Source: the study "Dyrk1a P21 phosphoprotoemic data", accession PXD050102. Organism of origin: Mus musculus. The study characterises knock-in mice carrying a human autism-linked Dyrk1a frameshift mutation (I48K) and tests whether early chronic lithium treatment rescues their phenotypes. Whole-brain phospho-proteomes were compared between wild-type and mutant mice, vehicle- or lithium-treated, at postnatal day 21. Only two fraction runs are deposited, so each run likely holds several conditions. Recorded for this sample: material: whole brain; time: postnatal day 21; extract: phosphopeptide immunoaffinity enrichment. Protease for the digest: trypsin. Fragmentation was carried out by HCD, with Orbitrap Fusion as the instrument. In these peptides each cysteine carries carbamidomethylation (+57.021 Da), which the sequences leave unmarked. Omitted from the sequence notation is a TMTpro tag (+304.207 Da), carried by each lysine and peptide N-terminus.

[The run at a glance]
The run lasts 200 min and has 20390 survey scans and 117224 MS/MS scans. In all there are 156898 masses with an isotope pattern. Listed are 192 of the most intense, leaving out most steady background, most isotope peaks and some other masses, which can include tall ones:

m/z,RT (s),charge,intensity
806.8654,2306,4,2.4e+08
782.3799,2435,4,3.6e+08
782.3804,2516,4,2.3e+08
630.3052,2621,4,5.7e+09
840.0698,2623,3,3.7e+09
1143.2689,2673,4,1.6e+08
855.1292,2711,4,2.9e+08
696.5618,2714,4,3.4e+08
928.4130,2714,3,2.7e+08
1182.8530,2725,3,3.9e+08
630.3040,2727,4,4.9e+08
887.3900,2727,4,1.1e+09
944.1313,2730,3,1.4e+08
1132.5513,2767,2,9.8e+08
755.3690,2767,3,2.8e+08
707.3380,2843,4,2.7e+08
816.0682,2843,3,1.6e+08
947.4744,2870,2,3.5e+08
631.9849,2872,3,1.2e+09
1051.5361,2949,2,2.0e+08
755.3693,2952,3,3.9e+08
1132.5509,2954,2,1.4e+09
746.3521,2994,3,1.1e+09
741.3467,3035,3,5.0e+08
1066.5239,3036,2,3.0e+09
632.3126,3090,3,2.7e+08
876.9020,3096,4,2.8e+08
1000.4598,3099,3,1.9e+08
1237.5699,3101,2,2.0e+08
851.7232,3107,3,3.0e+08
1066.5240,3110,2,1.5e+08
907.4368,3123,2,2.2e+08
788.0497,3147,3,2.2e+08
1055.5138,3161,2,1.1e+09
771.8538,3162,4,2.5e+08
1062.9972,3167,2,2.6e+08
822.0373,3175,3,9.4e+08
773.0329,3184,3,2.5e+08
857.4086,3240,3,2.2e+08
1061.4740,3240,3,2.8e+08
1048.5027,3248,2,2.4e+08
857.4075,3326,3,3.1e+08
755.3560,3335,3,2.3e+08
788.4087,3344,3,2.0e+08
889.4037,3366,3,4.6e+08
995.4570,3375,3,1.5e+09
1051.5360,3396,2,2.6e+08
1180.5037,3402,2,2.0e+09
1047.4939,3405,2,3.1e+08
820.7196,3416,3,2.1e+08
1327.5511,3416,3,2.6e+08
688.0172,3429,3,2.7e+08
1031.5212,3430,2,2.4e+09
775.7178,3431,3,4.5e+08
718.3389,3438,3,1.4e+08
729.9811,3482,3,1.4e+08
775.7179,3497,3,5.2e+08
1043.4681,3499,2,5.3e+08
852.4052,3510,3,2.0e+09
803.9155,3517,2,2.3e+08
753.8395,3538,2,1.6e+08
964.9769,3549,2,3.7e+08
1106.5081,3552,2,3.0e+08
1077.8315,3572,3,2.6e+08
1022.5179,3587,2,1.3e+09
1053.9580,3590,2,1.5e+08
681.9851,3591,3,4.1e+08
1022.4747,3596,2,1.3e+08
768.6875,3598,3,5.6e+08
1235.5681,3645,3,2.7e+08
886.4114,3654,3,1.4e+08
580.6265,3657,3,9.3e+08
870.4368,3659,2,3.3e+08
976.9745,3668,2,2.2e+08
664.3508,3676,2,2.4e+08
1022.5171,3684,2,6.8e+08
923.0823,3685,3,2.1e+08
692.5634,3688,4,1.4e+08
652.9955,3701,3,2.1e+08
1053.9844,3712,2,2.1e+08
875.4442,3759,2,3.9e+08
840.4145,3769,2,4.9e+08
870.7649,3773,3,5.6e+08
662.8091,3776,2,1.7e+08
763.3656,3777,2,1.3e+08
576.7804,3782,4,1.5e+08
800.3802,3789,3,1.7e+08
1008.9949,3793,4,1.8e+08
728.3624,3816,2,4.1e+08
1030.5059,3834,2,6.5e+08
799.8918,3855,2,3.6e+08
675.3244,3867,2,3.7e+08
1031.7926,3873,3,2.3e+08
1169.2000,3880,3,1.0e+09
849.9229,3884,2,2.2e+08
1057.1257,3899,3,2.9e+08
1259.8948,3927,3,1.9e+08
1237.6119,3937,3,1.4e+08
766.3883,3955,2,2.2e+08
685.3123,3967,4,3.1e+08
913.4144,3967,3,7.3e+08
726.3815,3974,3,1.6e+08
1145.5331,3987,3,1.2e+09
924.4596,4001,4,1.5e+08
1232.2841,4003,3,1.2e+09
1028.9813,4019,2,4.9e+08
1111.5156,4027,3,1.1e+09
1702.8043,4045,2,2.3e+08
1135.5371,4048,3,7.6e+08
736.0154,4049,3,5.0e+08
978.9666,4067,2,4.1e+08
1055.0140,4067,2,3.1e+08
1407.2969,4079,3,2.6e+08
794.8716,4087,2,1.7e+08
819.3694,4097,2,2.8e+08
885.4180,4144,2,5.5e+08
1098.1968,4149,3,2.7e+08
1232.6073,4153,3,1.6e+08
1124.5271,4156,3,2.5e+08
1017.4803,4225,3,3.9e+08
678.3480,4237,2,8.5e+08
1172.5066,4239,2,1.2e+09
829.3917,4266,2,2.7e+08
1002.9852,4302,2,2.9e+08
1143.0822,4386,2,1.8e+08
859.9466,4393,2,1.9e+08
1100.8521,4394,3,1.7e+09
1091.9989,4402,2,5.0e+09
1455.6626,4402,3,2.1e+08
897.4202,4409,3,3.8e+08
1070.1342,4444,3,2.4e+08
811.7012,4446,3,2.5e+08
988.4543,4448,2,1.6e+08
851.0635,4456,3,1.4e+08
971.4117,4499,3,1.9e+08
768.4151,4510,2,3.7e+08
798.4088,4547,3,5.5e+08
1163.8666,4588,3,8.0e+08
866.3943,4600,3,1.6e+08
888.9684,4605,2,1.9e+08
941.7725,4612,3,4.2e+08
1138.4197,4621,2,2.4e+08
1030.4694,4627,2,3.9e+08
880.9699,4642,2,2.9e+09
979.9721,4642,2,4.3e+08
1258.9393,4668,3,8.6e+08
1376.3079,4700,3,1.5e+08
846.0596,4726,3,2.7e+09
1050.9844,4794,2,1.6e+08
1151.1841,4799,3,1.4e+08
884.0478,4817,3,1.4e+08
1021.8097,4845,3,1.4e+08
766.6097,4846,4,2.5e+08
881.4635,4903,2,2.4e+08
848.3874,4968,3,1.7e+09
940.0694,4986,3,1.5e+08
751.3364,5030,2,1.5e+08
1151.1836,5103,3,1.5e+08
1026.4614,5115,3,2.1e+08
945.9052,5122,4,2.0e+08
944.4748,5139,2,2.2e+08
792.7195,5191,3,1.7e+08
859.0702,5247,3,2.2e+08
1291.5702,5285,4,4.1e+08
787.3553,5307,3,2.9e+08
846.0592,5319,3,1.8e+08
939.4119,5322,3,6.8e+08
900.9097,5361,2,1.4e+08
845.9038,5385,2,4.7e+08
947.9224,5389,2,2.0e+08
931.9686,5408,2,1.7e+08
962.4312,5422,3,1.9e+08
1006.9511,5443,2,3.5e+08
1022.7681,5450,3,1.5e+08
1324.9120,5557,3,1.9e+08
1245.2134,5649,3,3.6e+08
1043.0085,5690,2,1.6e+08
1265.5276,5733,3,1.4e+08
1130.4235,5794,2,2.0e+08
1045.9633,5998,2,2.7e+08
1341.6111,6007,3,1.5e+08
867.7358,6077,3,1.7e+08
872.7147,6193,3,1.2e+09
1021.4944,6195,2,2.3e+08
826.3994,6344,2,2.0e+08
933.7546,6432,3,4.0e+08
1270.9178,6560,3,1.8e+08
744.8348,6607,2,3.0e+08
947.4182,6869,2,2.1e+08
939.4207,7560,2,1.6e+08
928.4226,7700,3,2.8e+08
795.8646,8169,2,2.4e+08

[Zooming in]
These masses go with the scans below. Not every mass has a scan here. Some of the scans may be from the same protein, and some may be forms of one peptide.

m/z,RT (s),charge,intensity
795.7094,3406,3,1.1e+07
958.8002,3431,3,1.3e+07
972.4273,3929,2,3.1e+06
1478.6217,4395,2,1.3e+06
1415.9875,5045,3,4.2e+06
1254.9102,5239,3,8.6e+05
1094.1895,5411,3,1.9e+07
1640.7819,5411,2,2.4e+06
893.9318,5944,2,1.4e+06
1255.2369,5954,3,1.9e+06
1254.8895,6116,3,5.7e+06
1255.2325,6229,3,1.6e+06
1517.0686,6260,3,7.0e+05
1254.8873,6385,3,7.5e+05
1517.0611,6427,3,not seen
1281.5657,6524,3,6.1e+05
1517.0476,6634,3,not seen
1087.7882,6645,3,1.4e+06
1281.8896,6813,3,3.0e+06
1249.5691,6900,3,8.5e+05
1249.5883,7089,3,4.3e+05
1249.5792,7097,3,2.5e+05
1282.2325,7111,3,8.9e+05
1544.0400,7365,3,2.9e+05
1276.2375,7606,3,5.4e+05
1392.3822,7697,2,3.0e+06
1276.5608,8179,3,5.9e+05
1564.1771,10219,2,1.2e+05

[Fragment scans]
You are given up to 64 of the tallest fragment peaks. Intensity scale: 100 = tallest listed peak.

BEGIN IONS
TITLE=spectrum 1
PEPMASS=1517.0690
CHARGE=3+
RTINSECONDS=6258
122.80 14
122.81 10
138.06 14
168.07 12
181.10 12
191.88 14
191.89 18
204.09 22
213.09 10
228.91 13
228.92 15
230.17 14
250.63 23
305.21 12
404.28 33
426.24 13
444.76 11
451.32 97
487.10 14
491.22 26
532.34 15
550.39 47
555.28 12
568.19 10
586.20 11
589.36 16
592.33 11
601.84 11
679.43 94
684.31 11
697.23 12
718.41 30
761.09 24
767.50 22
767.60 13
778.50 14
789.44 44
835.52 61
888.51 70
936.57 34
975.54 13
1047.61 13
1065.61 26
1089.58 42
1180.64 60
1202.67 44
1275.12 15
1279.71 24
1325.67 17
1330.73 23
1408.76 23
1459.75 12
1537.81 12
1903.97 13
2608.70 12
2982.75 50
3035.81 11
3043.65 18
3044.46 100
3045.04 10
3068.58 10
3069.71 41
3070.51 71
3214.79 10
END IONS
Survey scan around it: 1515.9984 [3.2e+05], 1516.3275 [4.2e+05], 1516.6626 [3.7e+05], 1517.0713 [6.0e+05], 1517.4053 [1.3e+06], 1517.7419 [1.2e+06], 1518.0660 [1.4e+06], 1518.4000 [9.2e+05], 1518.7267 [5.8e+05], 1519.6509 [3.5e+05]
Ion assignments:
- 451.32: y1
- 550.39: y2
- 679.43: y3
- 778.50: y4
- 835.52: y5
- 936.57: y6
- 1065.61: y7
- 1180.64: y8
- 1279.71: y9
- 1408.76: y10
- 1537.81: y11
- 404.28: b1
- 532.34: b2
- 589.36: b3
- 718.41: b4
- 789.44: b5
- 888.51: b6
- 975.54: b7
- 1089.58: b8
- 1202.67: b9
- 1330.73: b10
- 1903.97: b15
- 1047.61: y7-H2O
- 426.24: internal PTVQ
- 555.28: internal PTVQE
- 305.21: cleaved tag
Peptide call: VQGEAVSNIQENTQTPTVQEES(+79.97)EEEEVDETGVEVK
Match probability: 55%
Runners-up: VQGEAVSNIQENTQTPT(+79.97)VQEESEEEEVDETGVEVK, 25%; VQGEAVSNIQENTQT(+79.97)PTVQEESEEEEVDETGVEVK, 10%
The doubt is over which residue is modified.
Source protein: Nascent polypeptide-associated complex subunit alpha (Naca, Q60817)

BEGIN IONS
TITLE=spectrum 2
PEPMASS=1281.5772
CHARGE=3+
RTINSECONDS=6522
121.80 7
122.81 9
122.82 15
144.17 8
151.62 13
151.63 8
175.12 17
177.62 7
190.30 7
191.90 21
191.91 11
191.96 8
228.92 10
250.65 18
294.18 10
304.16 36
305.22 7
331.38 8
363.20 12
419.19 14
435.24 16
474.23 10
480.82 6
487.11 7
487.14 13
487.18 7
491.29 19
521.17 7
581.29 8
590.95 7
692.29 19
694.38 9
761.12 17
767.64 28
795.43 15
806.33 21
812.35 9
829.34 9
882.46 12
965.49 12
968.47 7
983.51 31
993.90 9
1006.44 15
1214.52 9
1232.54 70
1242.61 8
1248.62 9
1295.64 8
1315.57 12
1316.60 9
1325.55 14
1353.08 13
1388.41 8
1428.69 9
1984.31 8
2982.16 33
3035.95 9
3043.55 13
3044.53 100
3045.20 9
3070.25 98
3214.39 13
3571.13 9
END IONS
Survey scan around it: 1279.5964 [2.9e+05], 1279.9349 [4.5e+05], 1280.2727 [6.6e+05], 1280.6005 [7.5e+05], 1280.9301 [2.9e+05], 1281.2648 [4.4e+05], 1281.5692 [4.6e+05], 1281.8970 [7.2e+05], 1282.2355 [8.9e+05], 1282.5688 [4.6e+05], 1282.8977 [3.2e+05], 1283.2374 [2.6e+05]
Ion assignments:
- 175.12: y1
- 304.16: y2
- 419.19: y3
- 692.29: y6
- 806.33: y7
- 1006.44: y9
- 1232.54: y11
- 812.35: y14 2+
- 581.29: b2
- 694.38: b3
- 795.43: b4
- 882.46: b5
- 983.51: b6
- 1295.64: b9
- 1315.57: y12-H3PO4
- 965.49: b6-H2O
- 305.22: cleaved tag
Peptide call: M(+15.99)ELTSTPSQESAGGDLQS(+79.97)PLT(+79.97)PESINGTDDER
Match probability: 60%
Runners-up: M(+15.99)ELTSTPSQES(+79.97)AGGDLQSPLT(+79.97)PESINGTDDER, 25%
The doubt is over which residue is modified.
Source protein: Homer protein homolog 1 (Homer1, Q9Z2Y3)

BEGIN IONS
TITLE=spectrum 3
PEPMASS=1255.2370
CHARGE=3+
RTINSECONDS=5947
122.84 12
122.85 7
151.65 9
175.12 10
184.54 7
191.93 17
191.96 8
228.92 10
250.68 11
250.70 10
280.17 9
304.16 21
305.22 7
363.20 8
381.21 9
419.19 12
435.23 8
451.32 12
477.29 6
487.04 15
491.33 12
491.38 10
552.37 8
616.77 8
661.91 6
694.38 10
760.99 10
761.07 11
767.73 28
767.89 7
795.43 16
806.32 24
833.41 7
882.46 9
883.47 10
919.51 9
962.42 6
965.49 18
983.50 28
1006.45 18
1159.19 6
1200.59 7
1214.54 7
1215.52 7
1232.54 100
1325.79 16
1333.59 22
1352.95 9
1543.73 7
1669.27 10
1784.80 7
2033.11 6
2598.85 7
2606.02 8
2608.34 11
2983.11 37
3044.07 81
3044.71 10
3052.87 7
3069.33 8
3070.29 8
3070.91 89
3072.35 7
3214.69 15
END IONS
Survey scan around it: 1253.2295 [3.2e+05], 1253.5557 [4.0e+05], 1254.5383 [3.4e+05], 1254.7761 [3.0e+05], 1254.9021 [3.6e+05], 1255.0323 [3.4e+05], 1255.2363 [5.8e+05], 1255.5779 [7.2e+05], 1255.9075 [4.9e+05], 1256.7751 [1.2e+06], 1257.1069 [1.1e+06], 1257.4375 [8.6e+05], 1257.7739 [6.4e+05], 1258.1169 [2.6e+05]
Ion assignments:
- 175.12: y1
- 304.16: y2
- 419.19: y3
- 806.32: y7
- 1006.45: y9
- 1232.54: y11
- 616.77: y11 2+
- 1333.59: y12
- 1543.73: y14
- 3069.33: y29
- 694.38: b3
- 795.43: b4
- 882.46: b5
- 983.50: b6
- 1214.54: y11-H2O
- 1215.52: y11-NH3
- 919.51: b6-CH4SO
- 965.49: b6-H2O
- 305.22: cleaved tag
- 883.47: b5 isotope
Peptide call: M(+15.99)ELTSTPSQESAGGDLQS(+79.97)PLTPESINGTDDER at M+1
Match probability: 40%
Runners-up: M(+15.99)ELTSTPS(+79.97)QESAGGDLQSPLTPESINGTDDER at M+1, 25%; M(+15.99)ELTSTPSQES(+79.97)AGGDLQSPLTPESINGTDDER at M+1, 15%
The doubt is over which residue is modified.
Source protein: Homer protein homolog 1 (Homer1, Q9Z2Y3)

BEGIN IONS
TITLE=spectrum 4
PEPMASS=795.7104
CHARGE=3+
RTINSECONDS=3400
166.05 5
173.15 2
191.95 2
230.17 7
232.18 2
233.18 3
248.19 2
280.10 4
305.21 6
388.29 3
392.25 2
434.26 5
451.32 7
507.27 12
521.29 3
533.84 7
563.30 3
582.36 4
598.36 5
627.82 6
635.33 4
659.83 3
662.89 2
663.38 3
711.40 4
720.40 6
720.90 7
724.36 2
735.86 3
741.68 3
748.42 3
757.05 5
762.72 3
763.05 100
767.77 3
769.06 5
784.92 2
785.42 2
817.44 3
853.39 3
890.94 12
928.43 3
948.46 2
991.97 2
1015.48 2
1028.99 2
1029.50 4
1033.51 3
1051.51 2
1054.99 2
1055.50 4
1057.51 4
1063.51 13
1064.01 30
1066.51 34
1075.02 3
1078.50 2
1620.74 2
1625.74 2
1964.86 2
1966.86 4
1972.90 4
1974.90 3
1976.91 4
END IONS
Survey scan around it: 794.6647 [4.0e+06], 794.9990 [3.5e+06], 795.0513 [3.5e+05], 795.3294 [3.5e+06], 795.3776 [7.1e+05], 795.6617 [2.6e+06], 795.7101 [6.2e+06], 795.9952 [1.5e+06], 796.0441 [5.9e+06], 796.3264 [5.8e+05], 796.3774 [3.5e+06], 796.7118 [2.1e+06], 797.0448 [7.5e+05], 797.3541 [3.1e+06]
Ion assignments:
- 451.32: y1
- 582.36: y2
- 711.40: y3
- 563.30: y6 2+
- 627.82: y7 2+
- 735.86: y9 2+
- 392.25: b1
- 507.27: b2
- 635.33: b4
- 748.42: b5
- 890.94: y13-H3PO4 2+
- 948.46: y14-H3PO4 2+
- 817.44: b6-H3PO4
- 1033.51: b8-H3PO4
- 659.83: b10-H3PO4 2+
- 724.36: b11-H3PO4 2+
- 853.39: b13-H3PO4 2+
- 763.05: prec-H3PO4 3+
- 305.21: cleaved tag
Peptide call: SN(+0.98)GALS(+79.97)SEEREEEMK
Match probability: 90%
Runners-up: n/a
Source protein: ELKS/Rab6-interacting/CAST family member 1 (Erc1, Q99MI1)

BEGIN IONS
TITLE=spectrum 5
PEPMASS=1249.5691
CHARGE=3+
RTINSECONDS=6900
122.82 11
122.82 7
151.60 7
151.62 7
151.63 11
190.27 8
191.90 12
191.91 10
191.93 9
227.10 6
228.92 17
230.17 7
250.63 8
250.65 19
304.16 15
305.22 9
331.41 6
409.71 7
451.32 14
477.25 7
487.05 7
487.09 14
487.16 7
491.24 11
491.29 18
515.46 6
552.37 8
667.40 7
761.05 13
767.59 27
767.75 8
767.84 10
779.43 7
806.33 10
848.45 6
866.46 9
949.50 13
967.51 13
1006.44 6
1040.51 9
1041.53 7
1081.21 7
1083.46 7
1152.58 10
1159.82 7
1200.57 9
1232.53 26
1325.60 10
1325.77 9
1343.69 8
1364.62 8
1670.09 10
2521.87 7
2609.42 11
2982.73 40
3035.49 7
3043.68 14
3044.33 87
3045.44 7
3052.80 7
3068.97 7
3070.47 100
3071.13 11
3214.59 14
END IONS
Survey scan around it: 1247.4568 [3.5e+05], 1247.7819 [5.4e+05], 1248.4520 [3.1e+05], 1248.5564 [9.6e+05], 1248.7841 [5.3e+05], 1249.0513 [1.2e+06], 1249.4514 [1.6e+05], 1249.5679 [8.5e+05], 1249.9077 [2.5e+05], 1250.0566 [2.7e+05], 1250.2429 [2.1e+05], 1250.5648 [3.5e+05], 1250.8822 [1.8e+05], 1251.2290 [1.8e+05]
Ion assignments:
- 304.16: y2
- 806.33: y7
- 1006.44: y9
- 1232.53: y11
- 779.43: b4
- 866.46: b5
- 967.51: b6
- 848.45: b5-H2O
- 949.50: b6-H2O
- 305.22: cleaved tag
Peptide call: MELTSTPSQESAGGDLQS(+79.97)PLTPESINGTDDER
Match probability: 20%
Runners-up: MELTSTPSQESAGGDLQSPLT(+79.97)PESINGTDDER, 15%; MELTSTPS(+79.97)QESAGGDLQSPLTPESINGTDDER, 15%; MELTSTPSQES(+79.97)AGGDLQSPLTPESINGTDDER, 10%
The doubt is over which residue is modified.
Source protein: Homer protein homolog 1 (Homer1, Q9Z2Y3), if the peptide is right

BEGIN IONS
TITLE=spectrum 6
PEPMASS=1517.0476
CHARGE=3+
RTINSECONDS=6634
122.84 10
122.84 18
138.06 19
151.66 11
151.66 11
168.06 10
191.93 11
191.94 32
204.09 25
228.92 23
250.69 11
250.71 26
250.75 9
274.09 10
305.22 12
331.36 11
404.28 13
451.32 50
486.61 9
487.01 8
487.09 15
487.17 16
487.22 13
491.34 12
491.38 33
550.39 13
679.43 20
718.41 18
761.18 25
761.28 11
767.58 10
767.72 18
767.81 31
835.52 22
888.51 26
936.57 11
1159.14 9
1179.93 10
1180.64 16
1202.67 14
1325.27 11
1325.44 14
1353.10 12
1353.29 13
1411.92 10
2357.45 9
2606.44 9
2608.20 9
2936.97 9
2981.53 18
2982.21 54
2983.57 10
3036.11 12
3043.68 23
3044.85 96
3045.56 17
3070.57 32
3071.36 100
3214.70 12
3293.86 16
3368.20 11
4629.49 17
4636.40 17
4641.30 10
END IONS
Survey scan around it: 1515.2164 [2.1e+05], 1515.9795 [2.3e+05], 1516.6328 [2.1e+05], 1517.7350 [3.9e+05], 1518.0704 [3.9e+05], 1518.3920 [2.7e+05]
Ion assignments:
- 451.32: y1
- 550.39: y2
- 679.43: y3
- 835.52: y5
- 936.57: y6
- 1180.64: y8
- 404.28: b1
- 718.41: b4
- 888.51: b6
- 1202.67: b9
- 305.22: cleaved tag
Peptide call: VQGEAVSNIQENTQT(+79.97)PTVQEESEEEEVDETGVEVK
Match probability: 45%
Runners-up: VQGEAVSNIQENTQTPTVQEES(+79.97)EEEEVDETGVEVK, 20%; VQGEAVSNIQENT(+79.97)QTPTVQEESEEEEVDETGVEVK, 10%; VQGEAVSNIQENTQTPT(+79.97)VQEESEEEEVDETGVEVK, 10%
The doubt is over which residue is modified.
Source protein: Nascent polypeptide-associated complex subunit alpha (Naca, Q60817)

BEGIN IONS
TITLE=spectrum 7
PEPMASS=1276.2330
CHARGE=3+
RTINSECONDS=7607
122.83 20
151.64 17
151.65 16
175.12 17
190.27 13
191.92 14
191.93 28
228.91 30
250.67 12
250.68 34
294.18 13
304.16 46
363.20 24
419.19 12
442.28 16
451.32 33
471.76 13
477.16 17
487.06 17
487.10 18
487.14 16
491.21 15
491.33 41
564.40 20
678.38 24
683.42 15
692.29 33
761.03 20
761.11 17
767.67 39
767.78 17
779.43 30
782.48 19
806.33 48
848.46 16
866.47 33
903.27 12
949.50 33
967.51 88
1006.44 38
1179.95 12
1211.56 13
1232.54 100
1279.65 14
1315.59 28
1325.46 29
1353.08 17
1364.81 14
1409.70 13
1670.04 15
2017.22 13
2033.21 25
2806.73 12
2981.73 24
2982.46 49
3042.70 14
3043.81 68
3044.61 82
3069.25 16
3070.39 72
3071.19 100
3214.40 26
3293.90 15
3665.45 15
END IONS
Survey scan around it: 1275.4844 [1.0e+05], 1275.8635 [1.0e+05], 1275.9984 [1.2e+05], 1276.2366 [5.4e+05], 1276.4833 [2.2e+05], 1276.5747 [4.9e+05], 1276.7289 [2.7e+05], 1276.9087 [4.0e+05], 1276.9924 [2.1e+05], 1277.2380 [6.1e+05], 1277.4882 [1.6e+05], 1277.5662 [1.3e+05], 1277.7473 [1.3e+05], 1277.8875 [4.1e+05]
Ion assignments:
- 175.12: y1
- 304.16: y2
- 419.19: y3
- 692.29: y6
- 806.33: y7
- 1006.44: y9
- 1232.54: y11
- 678.38: b3
- 779.43: b4
- 866.47: b5
- 967.51: b6
- 1279.65: b9
- 1315.59: y12-H3PO4
- 848.46: b5-H2O
- 949.50: b6-H2O
Peptide call: MELTSTPSQESAGGDLQS(+79.97)PLT(+79.97)PESINGTDDER
Match probability: 50%
Runners-up: MELTSTPSQES(+79.97)AGGDLQSPLT(+79.97)PESINGTDDER, 30%; MELTSTPSQES(+79.97)AGGDLQS(+79.97)PLTPESINGTDDER, 5%
The doubt is over which residue is modified.
Source protein: Homer protein homolog 1 (Homer1, Q9Z2Y3)

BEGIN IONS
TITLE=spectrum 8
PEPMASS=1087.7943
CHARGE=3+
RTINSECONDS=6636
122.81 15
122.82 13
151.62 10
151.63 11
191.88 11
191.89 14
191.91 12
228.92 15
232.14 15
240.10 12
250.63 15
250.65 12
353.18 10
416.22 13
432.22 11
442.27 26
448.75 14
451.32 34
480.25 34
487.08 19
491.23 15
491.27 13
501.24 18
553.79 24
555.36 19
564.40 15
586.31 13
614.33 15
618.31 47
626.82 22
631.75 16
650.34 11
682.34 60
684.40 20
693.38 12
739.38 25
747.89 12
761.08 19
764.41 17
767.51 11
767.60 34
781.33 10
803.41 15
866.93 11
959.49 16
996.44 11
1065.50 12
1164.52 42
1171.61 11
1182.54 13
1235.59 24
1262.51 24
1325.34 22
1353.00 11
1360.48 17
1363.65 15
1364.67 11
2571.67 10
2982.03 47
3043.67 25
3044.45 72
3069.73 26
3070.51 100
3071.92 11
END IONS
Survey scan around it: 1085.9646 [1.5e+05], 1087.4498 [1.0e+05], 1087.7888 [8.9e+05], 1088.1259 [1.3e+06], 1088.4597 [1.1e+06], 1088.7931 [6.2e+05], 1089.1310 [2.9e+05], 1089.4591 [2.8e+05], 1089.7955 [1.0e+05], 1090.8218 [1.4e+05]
Ion assignments:
- 232.14: y2
- 432.22: y4
- 442.27: b1
- 555.36: b2
- 684.40: b3
- 416.22: b4 2+
- 959.49: b5
- 480.25: b5 2+
- 553.79: b6 2+
- 1235.59: b7
- 618.31: b7 2+
- 1363.65: b8
- 682.34: b8 2+
- 866.93: b11 2+
- 501.24: y5-H3PO4
- 614.33: y6-H3PO4
- 781.33: y7-H3PO4
- 1360.48: y12-H3PO4
- 1171.61: b7-CH4SO
Peptide call: HLEM(+15.99)QFEQLQQAPAS(+79.97)EDS(+79.97)LS(+79.97)AEGR
Match probability: 90%
Runners-up: n/a
Source protein: G protein regulated inducer of neurite outgrowth 2 (Gprin2, A0A2I3BRN2)

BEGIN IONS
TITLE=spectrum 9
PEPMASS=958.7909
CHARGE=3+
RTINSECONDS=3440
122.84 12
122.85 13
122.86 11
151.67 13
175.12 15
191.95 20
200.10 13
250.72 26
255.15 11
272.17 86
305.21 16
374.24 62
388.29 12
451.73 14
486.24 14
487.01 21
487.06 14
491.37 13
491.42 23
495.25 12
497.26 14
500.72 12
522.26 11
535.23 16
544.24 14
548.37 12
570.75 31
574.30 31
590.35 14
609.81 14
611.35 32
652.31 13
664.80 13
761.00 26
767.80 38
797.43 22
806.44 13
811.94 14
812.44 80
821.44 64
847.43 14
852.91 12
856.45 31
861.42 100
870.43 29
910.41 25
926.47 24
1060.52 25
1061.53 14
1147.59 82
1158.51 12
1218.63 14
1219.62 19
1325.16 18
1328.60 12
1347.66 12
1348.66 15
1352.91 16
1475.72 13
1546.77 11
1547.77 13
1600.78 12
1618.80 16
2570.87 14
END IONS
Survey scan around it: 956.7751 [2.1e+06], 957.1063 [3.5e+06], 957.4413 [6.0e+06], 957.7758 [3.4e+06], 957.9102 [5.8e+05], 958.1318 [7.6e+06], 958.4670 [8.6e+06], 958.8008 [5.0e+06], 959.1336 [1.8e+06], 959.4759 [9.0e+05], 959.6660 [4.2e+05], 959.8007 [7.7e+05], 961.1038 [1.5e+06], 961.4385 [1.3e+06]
Ion assignments:
- 175.12: y1
- 272.17: y2
- 611.35: y5
- 856.45: y8
- 497.26: y9 2+
- 1147.59: y11
- 574.30: y11 2+
- 1218.63: y12
- 609.81: y12 2+
- 1347.66: y13
- 1475.72: y14
- 1546.77: y15
- 1158.51: b8
- 1328.60: b10
- 255.15: y2-NH3
- 1600.78: y16-NH3
- 652.31: b3-H2O
- 1060.52: b8-H3PO4
- 305.21: cleaved tag
- 1219.62: y12 isotope
- 1348.66: y13 isotope
- 1547.77: y15 isotope
Peptide call: S(+79.97)PTSQDSAVAAQEAPGHGTSPLEPR
Match probability: 85%
Runners-up: n/a
Source protein: Lateral signaling target protein 2 homolog (Zfyve28, Q6ZPK7)

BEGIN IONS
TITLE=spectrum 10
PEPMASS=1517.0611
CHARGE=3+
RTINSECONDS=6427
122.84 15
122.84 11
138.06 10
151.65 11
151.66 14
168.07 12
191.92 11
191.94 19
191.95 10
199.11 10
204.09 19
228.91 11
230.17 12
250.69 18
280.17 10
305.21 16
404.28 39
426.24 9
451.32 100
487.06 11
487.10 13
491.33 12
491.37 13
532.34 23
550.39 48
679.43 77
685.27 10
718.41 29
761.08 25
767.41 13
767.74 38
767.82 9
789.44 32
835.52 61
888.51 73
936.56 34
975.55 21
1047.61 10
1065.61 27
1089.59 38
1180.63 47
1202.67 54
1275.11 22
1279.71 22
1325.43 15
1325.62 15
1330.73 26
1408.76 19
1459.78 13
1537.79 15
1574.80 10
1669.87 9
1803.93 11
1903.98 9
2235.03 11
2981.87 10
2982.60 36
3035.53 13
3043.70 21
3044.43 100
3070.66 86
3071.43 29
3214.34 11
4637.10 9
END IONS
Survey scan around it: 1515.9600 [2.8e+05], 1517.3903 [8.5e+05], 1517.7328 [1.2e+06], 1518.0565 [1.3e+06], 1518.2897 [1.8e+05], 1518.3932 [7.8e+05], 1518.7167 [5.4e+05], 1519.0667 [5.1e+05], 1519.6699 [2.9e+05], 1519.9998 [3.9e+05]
Ion assignments:
- 451.32: y1
- 550.39: y2
- 679.43: y3
- 835.52: y5
- 936.56: y6
- 1065.61: y7
- 1180.63: y8
- 1279.71: y9
- 1408.76: y10
- 1537.79: y11
- 404.28: b1
- 532.34: b2
- 718.41: b4
- 789.44: b5
- 888.51: b6
- 975.55: b7
- 1089.59: b8
- 1202.67: b9
- 1330.73: b10
- 1459.78: b11
- 1903.98: b15
- 1047.61: y7-H2O
- 199.11: internal TP
- 426.24: internal PTVQ
- 305.21: cleaved tag
Peptide call: VQGEAVSNIQENTQTPTVQEES(+79.97)EEEEVDETGVEVK
Match probability: 55%
Runners-up: VQGEAVSNIQENTQTPT(+79.97)VQEESEEEEVDETGVEVK, 30%; VQGEAVSNIQENTQT(+79.97)PTVQEESEEEEVDETGVEVK, 10%
The doubt is over which residue is modified.
Source protein: Nascent polypeptide-associated complex subunit alpha (Naca, Q60817)

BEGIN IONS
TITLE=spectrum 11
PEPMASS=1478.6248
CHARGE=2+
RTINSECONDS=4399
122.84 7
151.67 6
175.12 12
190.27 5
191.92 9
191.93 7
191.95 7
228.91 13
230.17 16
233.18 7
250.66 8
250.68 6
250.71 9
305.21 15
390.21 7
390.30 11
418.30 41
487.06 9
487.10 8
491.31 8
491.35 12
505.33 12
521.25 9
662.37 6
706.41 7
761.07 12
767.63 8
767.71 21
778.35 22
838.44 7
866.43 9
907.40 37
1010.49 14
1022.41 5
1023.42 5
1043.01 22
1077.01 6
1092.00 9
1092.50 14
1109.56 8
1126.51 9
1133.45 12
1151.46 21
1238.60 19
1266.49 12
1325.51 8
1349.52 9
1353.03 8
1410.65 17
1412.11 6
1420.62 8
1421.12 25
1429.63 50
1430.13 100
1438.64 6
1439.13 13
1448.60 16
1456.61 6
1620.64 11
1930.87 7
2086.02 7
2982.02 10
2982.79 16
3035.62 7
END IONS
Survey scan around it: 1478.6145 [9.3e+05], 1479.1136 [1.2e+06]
Ion assignments:
- 175.12: y1
- 390.21: y3
- 521.25: y4
- 778.35: y7
- 907.40: y8
- 1022.41: y9
- 1151.46: y10
- 1266.49: y11
- 418.30: b1
- 505.33: b2
- 706.41: b4
- 866.43: b5
- 1010.49: b7
- 1109.56: b8
- 1238.60: b9
- 1410.65: b11
- 1133.45: y10-H2O
- 1349.52: y12-H3PO4
- 1448.60: y13-H3PO4
- 1620.64: y15-H3PO4
- 390.30: a1
- 838.44: a5
- 1429.63: prec-H3PO4 2+
- 305.21: cleaved tag
- 1023.42: y9 isotope
- 1430.13: prec-H3PO4 2+ isotope
Peptide call: LSSNCSGVEGDVT(+79.97)DEDEGAEMSQR
Match probability: 99%
Runners-up: n/a
Source protein: Inactive phospholipase C-like protein 2 (Plcl2, Q8K394)

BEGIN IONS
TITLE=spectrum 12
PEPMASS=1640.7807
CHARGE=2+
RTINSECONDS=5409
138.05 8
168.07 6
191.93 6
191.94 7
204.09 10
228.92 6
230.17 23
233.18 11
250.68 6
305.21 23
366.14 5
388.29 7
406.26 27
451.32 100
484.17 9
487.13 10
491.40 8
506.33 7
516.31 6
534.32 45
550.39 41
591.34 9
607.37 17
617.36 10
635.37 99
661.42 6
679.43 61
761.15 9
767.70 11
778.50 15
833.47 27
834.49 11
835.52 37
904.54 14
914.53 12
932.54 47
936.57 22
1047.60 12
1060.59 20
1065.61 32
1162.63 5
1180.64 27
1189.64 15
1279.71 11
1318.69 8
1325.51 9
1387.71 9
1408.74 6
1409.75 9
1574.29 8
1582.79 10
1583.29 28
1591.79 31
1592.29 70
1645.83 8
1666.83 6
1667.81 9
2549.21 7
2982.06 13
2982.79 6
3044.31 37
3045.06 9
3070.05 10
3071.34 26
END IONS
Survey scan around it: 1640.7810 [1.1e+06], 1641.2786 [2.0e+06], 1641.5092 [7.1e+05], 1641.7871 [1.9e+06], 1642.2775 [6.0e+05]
Ion assignments:
- 451.32: y1
- 550.39: y2
- 679.43: y3
- 778.50: y4
- 835.52: y5
- 936.57: y6
- 1065.61: y7
- 1180.64: y8
- 1279.71: y9
- 1408.74: y10
- 1666.83: y12
- 406.26: b1
- 534.32: b2
- 635.37: b3
- 833.47: b5
- 932.54: b6
- 1060.59: b7
- 1189.64: b8
- 1318.69: b9
- 661.42: y3-H2O
- 1047.60: y7-H2O
- 1162.63: y8-H2O
- 516.31: b2-H2O
- 617.36: b3-H2O
- 914.53: b6-H2O
- 1387.71: b10-H3PO4
- 506.33: a2
- 607.37: a3
- 904.54: a6
- 1591.79: prec-H3PO4 2+
- 305.21: cleaved tag
- 1409.75: y10 isotope
- 1592.29: prec-H3PO4 2+ isotope
Peptide call: TQTPTVQEES(+79.97)EEEEVDETGVEVK
Match probability: 99%
Runners-up: n/a
Source protein: Nascent polypeptide-associated complex subunit alpha (Naca, Q60817)

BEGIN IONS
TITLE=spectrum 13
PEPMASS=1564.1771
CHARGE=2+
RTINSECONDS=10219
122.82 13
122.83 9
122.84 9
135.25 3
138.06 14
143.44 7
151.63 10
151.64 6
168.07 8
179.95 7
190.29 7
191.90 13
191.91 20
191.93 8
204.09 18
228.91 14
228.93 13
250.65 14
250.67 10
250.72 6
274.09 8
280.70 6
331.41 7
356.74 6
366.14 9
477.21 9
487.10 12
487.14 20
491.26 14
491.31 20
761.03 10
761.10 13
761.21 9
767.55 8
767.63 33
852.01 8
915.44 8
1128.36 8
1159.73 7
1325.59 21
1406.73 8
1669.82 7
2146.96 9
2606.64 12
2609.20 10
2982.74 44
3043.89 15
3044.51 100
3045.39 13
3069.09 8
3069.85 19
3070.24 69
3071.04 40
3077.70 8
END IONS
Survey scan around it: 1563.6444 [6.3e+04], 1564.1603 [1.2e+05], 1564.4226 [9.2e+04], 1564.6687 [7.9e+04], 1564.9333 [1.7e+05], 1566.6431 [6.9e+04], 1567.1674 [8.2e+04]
Ion assignments: nothing assigned
Peptide call: unidentified

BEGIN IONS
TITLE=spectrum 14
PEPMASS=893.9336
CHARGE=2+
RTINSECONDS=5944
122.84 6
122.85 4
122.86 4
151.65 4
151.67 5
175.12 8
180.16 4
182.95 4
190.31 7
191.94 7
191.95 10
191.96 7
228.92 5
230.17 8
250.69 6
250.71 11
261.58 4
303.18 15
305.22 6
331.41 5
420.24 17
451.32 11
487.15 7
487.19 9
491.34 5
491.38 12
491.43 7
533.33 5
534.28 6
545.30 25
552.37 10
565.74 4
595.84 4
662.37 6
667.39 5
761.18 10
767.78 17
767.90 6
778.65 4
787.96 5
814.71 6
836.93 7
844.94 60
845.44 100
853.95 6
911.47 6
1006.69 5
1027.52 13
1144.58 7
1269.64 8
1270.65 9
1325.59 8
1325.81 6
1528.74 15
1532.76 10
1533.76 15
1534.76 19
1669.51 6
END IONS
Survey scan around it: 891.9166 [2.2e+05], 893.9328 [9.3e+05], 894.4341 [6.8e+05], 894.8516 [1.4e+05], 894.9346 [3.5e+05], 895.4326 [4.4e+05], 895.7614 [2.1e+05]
Ion assignments:
- 175.12: y1
- 303.18: y2
- 545.30: y4
- 420.24: b1
- 533.33: b2
- 662.37: b3
- 1027.52: y9-H3PO4
- 1269.64: y11-H3PO4
- 1144.58: b8-H3PO4
- 844.94: prec-H3PO4 2+
- 305.22: cleaved tag
- 845.44: prec-H3PO4 2+ isotope
- 1270.65: y11-H3PO4 isotope
Peptide call: DLEGQLS(+79.97)DLEQR
Match probability: 99%
Runners-up: n/a
Source protein: Homer protein homolog 1 (Homer1, Q9Z2Y3)

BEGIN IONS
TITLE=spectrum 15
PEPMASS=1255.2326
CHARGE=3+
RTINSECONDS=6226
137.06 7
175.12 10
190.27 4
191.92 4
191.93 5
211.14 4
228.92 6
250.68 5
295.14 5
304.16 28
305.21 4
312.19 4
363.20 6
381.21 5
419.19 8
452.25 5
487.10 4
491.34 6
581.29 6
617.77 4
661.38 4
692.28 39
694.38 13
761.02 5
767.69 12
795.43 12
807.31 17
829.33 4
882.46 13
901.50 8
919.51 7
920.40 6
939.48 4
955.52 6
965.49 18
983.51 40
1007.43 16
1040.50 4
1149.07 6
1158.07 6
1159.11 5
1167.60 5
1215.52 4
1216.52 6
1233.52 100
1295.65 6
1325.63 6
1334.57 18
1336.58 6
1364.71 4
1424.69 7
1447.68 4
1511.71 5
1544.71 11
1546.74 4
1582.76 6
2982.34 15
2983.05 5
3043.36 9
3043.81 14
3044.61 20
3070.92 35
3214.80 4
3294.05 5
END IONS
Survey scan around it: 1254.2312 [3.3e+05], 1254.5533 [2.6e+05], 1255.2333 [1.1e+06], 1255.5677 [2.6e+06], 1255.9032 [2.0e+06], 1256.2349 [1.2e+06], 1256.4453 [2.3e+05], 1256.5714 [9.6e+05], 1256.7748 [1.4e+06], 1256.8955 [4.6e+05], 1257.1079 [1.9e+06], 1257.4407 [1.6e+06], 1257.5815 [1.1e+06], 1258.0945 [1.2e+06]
Ion assignments:
- 175.12: y1
- 304.16: y2
- 419.19: y3
- 692.28: y6
- 807.31: y7
- 920.40: y8
- 1007.43: y9
- 1233.52: y11
- 1334.57: y12
- 1544.71: y14
- 452.25: b1
- 581.29: b2
- 694.38: b3
- 795.43: b4
- 882.46: b5
- 983.51: b6
- 1167.60: b8
- 1295.65: b9
- 1424.69: b10
- 1511.71: b11
- 1582.76: b12
- 1215.52: y11-H2O
- 919.51: b6-CH4SO
- 965.49: b6-H2O
- 211.14: internal PL
- 312.19: internal PLT
- 305.21: cleaved tag
- 1216.52: y11-H2O isotope
Peptide call: M(+15.99)ELTSTPSQESAGGDLQS(+79.97)PLTPESIN(+0.98)GTDDER
Match probability: 90%
Runners-up: n/a
Source protein: Homer protein homolog 1 (Homer1, Q9Z2Y3)

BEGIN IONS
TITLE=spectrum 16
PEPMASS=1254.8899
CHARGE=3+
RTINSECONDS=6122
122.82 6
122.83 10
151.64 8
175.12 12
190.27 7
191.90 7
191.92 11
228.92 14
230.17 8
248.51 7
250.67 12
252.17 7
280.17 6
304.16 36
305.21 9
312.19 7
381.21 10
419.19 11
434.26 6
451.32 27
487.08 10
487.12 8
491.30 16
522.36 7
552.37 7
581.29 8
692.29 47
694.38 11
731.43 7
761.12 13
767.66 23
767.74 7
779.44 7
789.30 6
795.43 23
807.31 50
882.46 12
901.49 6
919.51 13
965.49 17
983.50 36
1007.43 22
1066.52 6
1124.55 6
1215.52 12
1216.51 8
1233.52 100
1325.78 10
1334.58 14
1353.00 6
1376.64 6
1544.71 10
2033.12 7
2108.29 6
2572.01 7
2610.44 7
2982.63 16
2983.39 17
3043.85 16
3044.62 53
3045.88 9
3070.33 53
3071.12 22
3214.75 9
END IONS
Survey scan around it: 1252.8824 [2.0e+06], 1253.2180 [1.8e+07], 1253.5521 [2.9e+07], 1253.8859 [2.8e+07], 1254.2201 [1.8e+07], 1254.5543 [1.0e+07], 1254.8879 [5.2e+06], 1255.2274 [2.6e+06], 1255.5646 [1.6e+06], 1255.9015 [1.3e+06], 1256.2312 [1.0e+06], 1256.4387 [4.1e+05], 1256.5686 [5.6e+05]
Ion assignments:
- 175.12: y1
- 304.16: y2
- 419.19: y3
- 692.29: y6
- 581.29: b2
- 694.38: b3
- 795.43: b4
- 882.46: b5
- 983.50: b6
- 789.30: y7-NH3
- 1215.52: y11-NH3
- 731.43: b4-CH4SO
- 919.51: b6-CH4SO
- 965.49: b6-H2O
- 312.19: internal PLT
- 305.21: cleaved tag
Peptide call: M(+15.99)ELTSTPS(+79.97)QESAGGDLQSPLTPESINGTDDER
Match probability: 25%
Runners-up: M(+15.99)ELTSTPSQESAGGDLQS(+79.97)PLTPESINGTDDER, 25%; M(+15.99)ELTSTPSQES(+79.97)AGGDLQSPLTPESINGTDDER, 15%; M(+15.99)ELTSTPSQESAGGDLQSPLT(+79.97)PESINGTDDER, 15%
The doubt is over which residue is modified.
Source protein: Homer protein homolog 1 (Homer1, Q9Z2Y3)

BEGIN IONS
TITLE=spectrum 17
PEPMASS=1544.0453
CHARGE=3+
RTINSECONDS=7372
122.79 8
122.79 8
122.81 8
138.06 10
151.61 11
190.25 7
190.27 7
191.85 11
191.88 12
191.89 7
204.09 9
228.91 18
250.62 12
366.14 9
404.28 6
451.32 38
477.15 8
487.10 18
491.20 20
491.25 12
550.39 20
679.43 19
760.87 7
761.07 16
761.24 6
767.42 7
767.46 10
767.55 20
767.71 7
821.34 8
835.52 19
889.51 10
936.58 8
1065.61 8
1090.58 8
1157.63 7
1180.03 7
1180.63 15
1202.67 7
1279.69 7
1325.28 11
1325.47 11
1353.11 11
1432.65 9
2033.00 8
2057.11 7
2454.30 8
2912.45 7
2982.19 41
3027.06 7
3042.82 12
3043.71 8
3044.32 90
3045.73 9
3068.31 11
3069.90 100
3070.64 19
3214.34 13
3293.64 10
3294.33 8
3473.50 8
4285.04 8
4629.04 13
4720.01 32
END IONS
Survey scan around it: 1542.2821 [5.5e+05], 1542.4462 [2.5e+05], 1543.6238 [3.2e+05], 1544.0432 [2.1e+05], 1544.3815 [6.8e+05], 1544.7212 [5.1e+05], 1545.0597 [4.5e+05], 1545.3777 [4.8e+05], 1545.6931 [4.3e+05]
Ion assignments:
- 451.32: y1
- 550.39: y2
- 679.43: y3
- 835.52: y5
- 936.58: y6
- 1065.61: y7
- 1180.63: y8
- 1279.69: y9
- 404.28: b1
- 1202.67: b9
Peptide call: VQGEAVSNIQENTQT(+79.97)PTVQEES(+79.97)EEEEVDETGVEVK at M+1
Match probability: 20%
Runners-up: VQGEAVSNIQENT(+79.97)QT(+79.97)PTVQEESEEEEVDETGVEVK at M+1, 15%; VQGEAVSNIQENTQT(+79.97)PT(+79.97)VQEESEEEEVDETGVEVK at M+1, 10%; VQGEAVSNIQENT(+79.97)QTPTVQEES(+79.97)EEEEVDETGVEVK at M+1, 5%
The doubt is over which residue is modified.
Source protein: Nascent polypeptide-associated complex subunit alpha (Naca, Q60817), if the peptide is right

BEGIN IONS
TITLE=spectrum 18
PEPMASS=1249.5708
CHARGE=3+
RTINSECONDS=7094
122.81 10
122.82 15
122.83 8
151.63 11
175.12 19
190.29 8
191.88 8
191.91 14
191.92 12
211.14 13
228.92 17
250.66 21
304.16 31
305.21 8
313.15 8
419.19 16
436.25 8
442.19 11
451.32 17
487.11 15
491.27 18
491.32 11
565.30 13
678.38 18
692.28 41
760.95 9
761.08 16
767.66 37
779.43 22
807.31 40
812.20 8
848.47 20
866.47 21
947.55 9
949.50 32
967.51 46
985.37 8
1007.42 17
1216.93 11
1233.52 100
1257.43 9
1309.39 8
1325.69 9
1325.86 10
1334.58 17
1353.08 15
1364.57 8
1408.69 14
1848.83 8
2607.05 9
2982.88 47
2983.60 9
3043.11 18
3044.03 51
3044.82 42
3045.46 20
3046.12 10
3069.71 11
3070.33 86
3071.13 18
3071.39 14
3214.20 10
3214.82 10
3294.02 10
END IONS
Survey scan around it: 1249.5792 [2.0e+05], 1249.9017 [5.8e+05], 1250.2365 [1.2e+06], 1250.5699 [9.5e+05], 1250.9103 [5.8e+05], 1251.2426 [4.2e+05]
Ion assignments:
- 175.12: y1
- 304.16: y2
- 419.19: y3
- 692.28: y6
- 436.25: b1
- 565.30: b2
- 678.38: b3
- 779.43: b4
- 866.47: b5
- 967.51: b6
- 1408.69: b10
- 949.50: b6-H2O
- 313.15: internal PSQ
- 442.19: internal PSQE
- 305.21: cleaved tag
Peptide call: MELTSTPSQESAGGDLQSPLTPES(+79.97)INGTDDER
Match probability: 30%
Runners-up: MELTSTPSQESAGGDLQS(+79.97)PLTPESINGTDDER, 25%; MELTSTPSQESAGGDLQSPLT(+79.97)PESINGTDDER, 20%; MELTSTPSQES(+79.97)AGGDLQSPLTPESINGTDDER, 5%
The doubt is over which residue is modified.
Source protein: Homer protein homolog 1 (Homer1, Q9Z2Y3)

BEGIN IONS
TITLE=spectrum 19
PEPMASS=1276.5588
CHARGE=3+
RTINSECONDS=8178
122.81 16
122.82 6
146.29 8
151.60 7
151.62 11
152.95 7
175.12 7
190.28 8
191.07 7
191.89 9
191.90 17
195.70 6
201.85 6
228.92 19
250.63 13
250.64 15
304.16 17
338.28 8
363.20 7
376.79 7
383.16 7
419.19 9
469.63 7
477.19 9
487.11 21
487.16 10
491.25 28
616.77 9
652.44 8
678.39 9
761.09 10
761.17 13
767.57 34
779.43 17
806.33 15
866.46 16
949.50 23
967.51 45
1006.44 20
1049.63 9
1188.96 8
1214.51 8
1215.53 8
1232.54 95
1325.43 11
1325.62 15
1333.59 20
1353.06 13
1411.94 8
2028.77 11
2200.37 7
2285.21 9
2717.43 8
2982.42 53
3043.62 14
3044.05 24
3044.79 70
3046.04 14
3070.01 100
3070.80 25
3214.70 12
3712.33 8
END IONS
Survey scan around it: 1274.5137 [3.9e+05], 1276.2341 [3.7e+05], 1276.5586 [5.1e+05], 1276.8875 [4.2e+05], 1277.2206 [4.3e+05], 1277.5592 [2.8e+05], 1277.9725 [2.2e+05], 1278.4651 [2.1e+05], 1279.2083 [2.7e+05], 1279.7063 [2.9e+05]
Ion assignments:
- 175.12: y1
- 304.16: y2
- 419.19: y3
- 806.33: y7
- 1006.44: y9
- 1232.54: y11
- 616.77: y11 2+
- 1333.59: y12
- 678.39: b3
- 779.43: b4
- 866.46: b5
- 967.51: b6
- 949.50: b6-H2O
Peptide call: MELTSTPS(+79.97)QESAGGDLQS(+79.97)PLTPESINGTDDER at M+1
Match probability: 40%
Runners-up: MELTSTPSQES(+79.97)AGGDLQS(+79.97)PLTPESINGTDDER at M+1, 25%; MELTSTPS(+79.97)QES(+79.97)AGGDLQSPLTPESINGTDDER at M+1, 15%
The doubt is over which residue is modified.
Source protein: Homer protein homolog 1 (Homer1, Q9Z2Y3)

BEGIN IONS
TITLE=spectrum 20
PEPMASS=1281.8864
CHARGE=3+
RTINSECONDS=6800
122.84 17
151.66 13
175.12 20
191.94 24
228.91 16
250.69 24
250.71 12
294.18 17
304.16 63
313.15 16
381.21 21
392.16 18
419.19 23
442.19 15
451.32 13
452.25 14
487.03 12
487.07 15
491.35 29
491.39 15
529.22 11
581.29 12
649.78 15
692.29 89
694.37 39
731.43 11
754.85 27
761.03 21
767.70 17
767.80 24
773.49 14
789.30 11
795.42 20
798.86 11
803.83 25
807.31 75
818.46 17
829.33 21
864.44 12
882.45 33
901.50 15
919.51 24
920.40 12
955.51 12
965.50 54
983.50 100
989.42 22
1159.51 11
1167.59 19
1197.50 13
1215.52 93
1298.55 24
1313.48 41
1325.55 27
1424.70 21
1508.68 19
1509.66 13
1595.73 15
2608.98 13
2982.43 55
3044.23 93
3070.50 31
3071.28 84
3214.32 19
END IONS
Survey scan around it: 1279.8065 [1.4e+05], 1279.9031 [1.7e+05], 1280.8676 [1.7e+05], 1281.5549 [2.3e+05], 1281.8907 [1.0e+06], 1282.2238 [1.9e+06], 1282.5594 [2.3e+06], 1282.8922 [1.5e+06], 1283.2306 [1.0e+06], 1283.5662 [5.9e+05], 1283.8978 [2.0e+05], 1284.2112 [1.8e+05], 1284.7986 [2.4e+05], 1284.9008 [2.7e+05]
Compared with scan 15, this peptide measures about 79.96 Da heavier. Shared peaks include that scan's b8, b10, y1, y2, y3, y6, y7 and y8.
Ion assignments:
- 175.12: y1
- 304.16: y2
- 419.19: y3
- 692.29: y6
- 807.31: y7
- 920.40: y8
- 452.25: b1
- 581.29: b2
- 694.37: b3
- 795.42: b4
- 882.45: b5
- 983.50: b6
- 1167.59: b8
- 1424.70: b10
- 789.30: y7-H2O
- 989.42: y9-H2O
- 1215.52: y11-H2O
- 803.83: y14-H2O 2+
- 731.43: b4-CH4SO
- 818.46: b5-CH4SO
- 864.44: b5-H2O
- 919.51: b6-CH4SO
- 965.50: b6-H2O
- 955.51: a6
- 313.15: internal PSQ
- 392.16: internal PLT(+79.97)
- 442.19: internal PSQE
- 529.22: internal PSQES
Peptide call: M(+15.99)ELTSTPSQESAGGDLQS(+79.97)PLT(+79.97)PESIN(+0.98)GTDDER
Match probability: 90%
Runners-up: n/a
Source protein: Homer protein homolog 1 (Homer1, Q9Z2Y3)

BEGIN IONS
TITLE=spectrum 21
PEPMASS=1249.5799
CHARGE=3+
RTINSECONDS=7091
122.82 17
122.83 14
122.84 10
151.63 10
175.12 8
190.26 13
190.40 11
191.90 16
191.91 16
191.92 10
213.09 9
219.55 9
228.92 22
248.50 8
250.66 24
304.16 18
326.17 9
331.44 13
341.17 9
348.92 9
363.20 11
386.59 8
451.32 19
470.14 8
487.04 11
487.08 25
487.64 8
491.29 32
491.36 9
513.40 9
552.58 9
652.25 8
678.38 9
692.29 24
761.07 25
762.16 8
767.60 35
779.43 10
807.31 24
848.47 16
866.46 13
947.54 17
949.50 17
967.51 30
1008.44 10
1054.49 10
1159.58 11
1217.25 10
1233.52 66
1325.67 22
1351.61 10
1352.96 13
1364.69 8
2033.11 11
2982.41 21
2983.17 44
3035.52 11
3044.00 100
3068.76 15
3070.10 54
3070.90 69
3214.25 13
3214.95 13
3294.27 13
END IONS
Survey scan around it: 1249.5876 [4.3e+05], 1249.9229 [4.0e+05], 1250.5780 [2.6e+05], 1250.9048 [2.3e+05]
Ion assignments:
- 175.12: y1
- 304.16: y2
- 692.29: y6
- 678.38: b3
- 779.43: b4
- 866.46: b5
- 967.51: b6
- 949.50: b6-H2O
Peptide call: MELTSTPSQESAGGDLQS(+79.97)PLTPESINGTDDER
Match probability: 15%
Runners-up: MELTSTPS(+79.97)QESAGGDLQSPLTPESINGTDDER, 15%; MELTSTPSQESAGGDLQSPLT(+79.97)PESINGTDDER, 10%; MELTSTPSQESAGGDLQSPLTPES(+79.97)INGTDDER, 10%
The doubt is over which residue is modified.
Source protein: Homer protein homolog 1 (Homer1, Q9Z2Y3), if the peptide is right

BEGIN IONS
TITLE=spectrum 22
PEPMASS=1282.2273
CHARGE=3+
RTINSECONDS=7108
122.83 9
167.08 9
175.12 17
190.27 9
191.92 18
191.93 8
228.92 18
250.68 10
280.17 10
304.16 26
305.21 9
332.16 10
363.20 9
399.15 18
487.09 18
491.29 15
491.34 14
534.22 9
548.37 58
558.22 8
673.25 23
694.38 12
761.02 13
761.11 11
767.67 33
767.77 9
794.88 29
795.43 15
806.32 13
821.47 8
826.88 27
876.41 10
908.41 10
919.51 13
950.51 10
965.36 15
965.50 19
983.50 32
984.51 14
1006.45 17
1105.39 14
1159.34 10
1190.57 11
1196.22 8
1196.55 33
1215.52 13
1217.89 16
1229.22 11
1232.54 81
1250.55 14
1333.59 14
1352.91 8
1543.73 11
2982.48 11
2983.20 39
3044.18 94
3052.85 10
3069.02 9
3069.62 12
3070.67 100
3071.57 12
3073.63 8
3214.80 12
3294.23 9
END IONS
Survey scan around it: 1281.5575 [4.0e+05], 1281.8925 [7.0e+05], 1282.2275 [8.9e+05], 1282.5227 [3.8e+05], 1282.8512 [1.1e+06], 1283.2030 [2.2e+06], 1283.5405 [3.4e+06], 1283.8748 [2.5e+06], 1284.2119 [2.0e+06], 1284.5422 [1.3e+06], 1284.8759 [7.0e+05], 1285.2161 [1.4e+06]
Ion assignments:
- 175.12: y1
- 304.16: y2
- 534.22: y4
- 806.32: y7
- 1006.45: y9
- 1232.54: y11
- 1333.59: y12
- 1543.73: y14
- 694.38: b3
- 795.43: b4
- 983.50: b6
- 1215.52: y11-NH3
- 919.51: b6-CH4SO
- 965.50: b6-H2O
- 305.21: cleaved tag
Peptide call: M(+15.99)ELTSTPS(+79.97)QESAGGDLQS(+79.97)PLTPESINGTDDER at M+2
Match probability: 40%
Runners-up: M(+15.99)ELTSTPSQES(+79.97)AGGDLQS(+79.97)PLTPESINGTDDER at M+2, 20%; M(+15.99)ELTSTPS(+79.97)QES(+79.97)AGGDLQSPLTPESINGTDDER at M+2, 10%; M(+15.99)ELTST(+79.97)PSQESAGGDLQS(+79.97)PLTPESINGTDDER at M+2, 5%
The doubt is over which residue is modified.
Source protein: Homer protein homolog 1 (Homer1, Q9Z2Y3), if the peptide is right

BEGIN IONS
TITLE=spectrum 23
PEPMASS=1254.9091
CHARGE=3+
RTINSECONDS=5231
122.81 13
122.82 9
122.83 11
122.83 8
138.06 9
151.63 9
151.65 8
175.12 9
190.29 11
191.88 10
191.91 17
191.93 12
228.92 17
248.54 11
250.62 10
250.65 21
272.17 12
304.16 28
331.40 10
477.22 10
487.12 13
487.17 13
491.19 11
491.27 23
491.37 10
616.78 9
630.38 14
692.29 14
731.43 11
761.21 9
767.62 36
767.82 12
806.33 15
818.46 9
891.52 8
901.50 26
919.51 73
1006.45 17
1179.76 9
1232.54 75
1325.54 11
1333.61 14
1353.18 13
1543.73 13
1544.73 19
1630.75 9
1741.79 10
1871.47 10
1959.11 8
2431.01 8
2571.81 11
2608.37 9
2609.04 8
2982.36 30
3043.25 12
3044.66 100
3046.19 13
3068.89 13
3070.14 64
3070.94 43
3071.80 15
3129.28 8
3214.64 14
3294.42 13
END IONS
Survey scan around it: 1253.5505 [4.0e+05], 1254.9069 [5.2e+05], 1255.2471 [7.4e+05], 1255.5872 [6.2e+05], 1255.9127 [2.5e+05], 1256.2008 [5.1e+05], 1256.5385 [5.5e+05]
Ion assignments:
- 175.12: y1
- 304.16: y2
- 692.29: y6
- 806.33: y7
- 1006.45: y9
- 1232.54: y11
- 616.78: y11 2+
- 1333.61: y12
- 1543.73: y14
- 1630.75: y15
- 1741.79: y16-NH3
- 3294.42: y31-NH3
- 630.38: b3-CH4SO
- 731.43: b4-CH4SO
- 818.46: b5-CH4SO
- 1544.73: y14 isotope
Peptide call: M(+15.99)ELTST(+79.97)PSQESAGGDLQSPLTPESINGTDDER
Match probability: 40%
Runners-up: M(+15.99)ELTS(+79.97)TPSQESAGGDLQSPLTPESINGTDDER, 25%; M(+15.99)ELT(+79.97)STPSQESAGGDLQSPLTPESINGTDDER, 20%
The doubt is over which residue is modified.
Source protein: Homer protein homolog 1 (Homer1, Q9Z2Y3), if the peptide is right

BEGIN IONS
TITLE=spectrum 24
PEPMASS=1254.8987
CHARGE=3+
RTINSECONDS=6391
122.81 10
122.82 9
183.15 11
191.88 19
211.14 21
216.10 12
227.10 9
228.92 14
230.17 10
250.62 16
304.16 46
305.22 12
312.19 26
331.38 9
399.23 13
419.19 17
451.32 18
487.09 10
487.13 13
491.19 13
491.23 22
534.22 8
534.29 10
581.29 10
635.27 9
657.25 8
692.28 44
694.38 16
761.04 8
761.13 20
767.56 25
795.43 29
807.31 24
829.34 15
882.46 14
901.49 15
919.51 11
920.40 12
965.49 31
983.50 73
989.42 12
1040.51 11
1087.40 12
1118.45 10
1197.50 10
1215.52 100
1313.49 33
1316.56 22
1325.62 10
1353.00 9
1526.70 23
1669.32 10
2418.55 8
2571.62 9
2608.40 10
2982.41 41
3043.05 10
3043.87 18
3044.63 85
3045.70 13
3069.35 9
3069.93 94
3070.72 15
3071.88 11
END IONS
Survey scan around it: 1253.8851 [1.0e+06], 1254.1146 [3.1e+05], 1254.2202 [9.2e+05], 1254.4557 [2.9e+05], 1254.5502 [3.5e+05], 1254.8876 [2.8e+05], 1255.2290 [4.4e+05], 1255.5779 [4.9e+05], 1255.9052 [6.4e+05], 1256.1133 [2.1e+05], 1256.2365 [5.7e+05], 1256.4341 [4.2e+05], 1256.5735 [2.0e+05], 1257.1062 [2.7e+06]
Ion assignments:
- 304.16: y2
- 419.19: y3
- 534.22: y4
- 635.27: y5
- 692.28: y6
- 581.29: b2
- 694.38: b3
- 795.43: b4
- 882.46: b5
- 983.50: b6
- 989.42: y9-NH3
- 1118.45: y10-NH3
- 1215.52: y11-NH3
- 1316.56: y12-NH3
- 1526.70: y14-NH3
- 919.51: b6-CH4SO
- 965.49: b6-H2O
- 216.10: internal SAG
- 312.19: internal PLT
- 305.22: cleaved tag
Peptide call: M(+15.99)ELTSTPSQESAGGDLQS(+79.97)PLTPESINGTDDER
Match probability: 35%
Runners-up: M(+15.99)ELTSTPS(+79.97)QESAGGDLQSPLTPESINGTDDER, 30%; M(+15.99)ELTSTPSQES(+79.97)AGGDLQSPLTPESINGTDDER, 20%
The doubt is over which residue is modified.
Source protein: Homer protein homolog 1 (Homer1, Q9Z2Y3)

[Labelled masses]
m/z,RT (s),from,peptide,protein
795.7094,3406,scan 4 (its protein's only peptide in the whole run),SN(+0.98)GALS(+79.97)SEEREEEMK,Erc1 (rests on one peptide)
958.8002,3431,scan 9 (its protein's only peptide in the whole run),S(+79.97)PTSQDSAVAAQEAPGHGTSPLEPR,Zfyve28 (rests on one peptide)
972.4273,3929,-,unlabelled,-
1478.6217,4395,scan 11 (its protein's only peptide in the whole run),LSSNCSGVEGDVT(+79.97)DEDEGAEMSQR,Plcl2 (rests on one peptide)
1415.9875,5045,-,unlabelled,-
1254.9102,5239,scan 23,M(+15.99)ELTST(+79.97)PSQESAGGDLQSPLTPESINGTDDER (only a guess),"Homer1, if the peptide is right"
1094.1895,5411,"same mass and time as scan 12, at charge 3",TQTPTVQEES(+79.97)EEEEVDETGVEVK,Naca
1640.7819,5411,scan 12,TQTPTVQEES(+79.97)EEEEVDETGVEVK,Naca
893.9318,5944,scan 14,DLEGQLS(+79.97)DLEQR,Homer1
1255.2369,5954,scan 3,M(+15.99)ELTSTPSQESAGGDLQS(+79.97)PLTPESINGTDDER at M+1 (site uncertain),Homer1
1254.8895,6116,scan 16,M(+15.99)ELTSTPS(+79.97)QESAGGDLQSPLTPESINGTDDER (site uncertain),Homer1
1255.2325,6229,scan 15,M(+15.99)ELTSTPSQESAGGDLQS(+79.97)PLTPESIN(+0.98)GTDDER,Homer1
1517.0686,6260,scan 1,VQGEAVSNIQENTQTPTVQEES(+79.97)EEEEVDETGVEVK (site uncertain),Naca
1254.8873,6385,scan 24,M(+15.99)ELTSTPSQESAGGDLQS(+79.97)PLTPESINGTDDER (site uncertain),Homer1
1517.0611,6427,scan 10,VQGEAVSNIQENTQTPTVQEES(+79.97)EEEEVDETGVEVK (site uncertain),Naca
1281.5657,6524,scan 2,M(+15.99)ELTSTPSQESAGGDLQS(+79.97)PLT(+79.97)PESINGTDDER (site uncertain),Homer1
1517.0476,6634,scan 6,VQGEAVSNIQENTQT(+79.97)PTVQEESEEEEVDETGVEVK (site uncertain),Naca
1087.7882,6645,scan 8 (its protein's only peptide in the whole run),HLEM(+15.99)QFEQLQQAPAS(+79.97)EDS(+79.97)LS(+79.97)AEGR,Gprin2 (rests on one peptide)
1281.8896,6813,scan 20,M(+15.99)ELTSTPSQESAGGDLQS(+79.97)PLT(+79.97)PESIN(+0.98)GTDDER,Homer1
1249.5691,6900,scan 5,MELTSTPSQESAGGDLQS(+79.97)PLTPESINGTDDER (only a guess),"Homer1, if the peptide is right"
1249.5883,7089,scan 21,MELTSTPSQESAGGDLQS(+79.97)PLTPESINGTDDER (only a guess),"Homer1, if the peptide is right"
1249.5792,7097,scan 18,MELTSTPSQESAGGDLQSPLTPES(+79.97)INGTDDER (site uncertain),Homer1
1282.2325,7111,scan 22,M(+15.99)ELTSTPS(+79.97)QESAGGDLQS(+79.97)PLTPESINGTDDER at M+2 (only a guess),"Homer1, if the peptide is right"
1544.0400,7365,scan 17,VQGEAVSNIQENTQT(+79.97)PTVQEES(+79.97)EEEEVDETGVEVK at M+1 (only a guess),"Naca, if the peptide is right"
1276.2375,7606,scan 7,MELTSTPSQESAGGDLQS(+79.97)PLT(+79.97)PESINGTDDER (site uncertain),Homer1
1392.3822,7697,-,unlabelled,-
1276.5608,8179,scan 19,MELTSTPS(+79.97)QESAGGDLQS(+79.97)PLTPESINGTDDER at M+1 (site uncertain),Homer1
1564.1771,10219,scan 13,unlabelled,-

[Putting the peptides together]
- Scans 1, 6, 10 and 12: 2 peptides of Nascent polypeptide-associated complex subunit alpha (Naca, Q60817). These scans cover residues 145-179 of its 215 residues. Scan 17 may belong here too.
- Scans 2, 3, 7, 14, 15, 16, 18, 19, 20 and 24: 2 peptides of Homer protein homolog 1 (Homer1, Q9Z2Y3). These scans cover residues 121-152 and 312-323 of its 366 residues. Scans 5, 21, 22 and 23 may belong here too.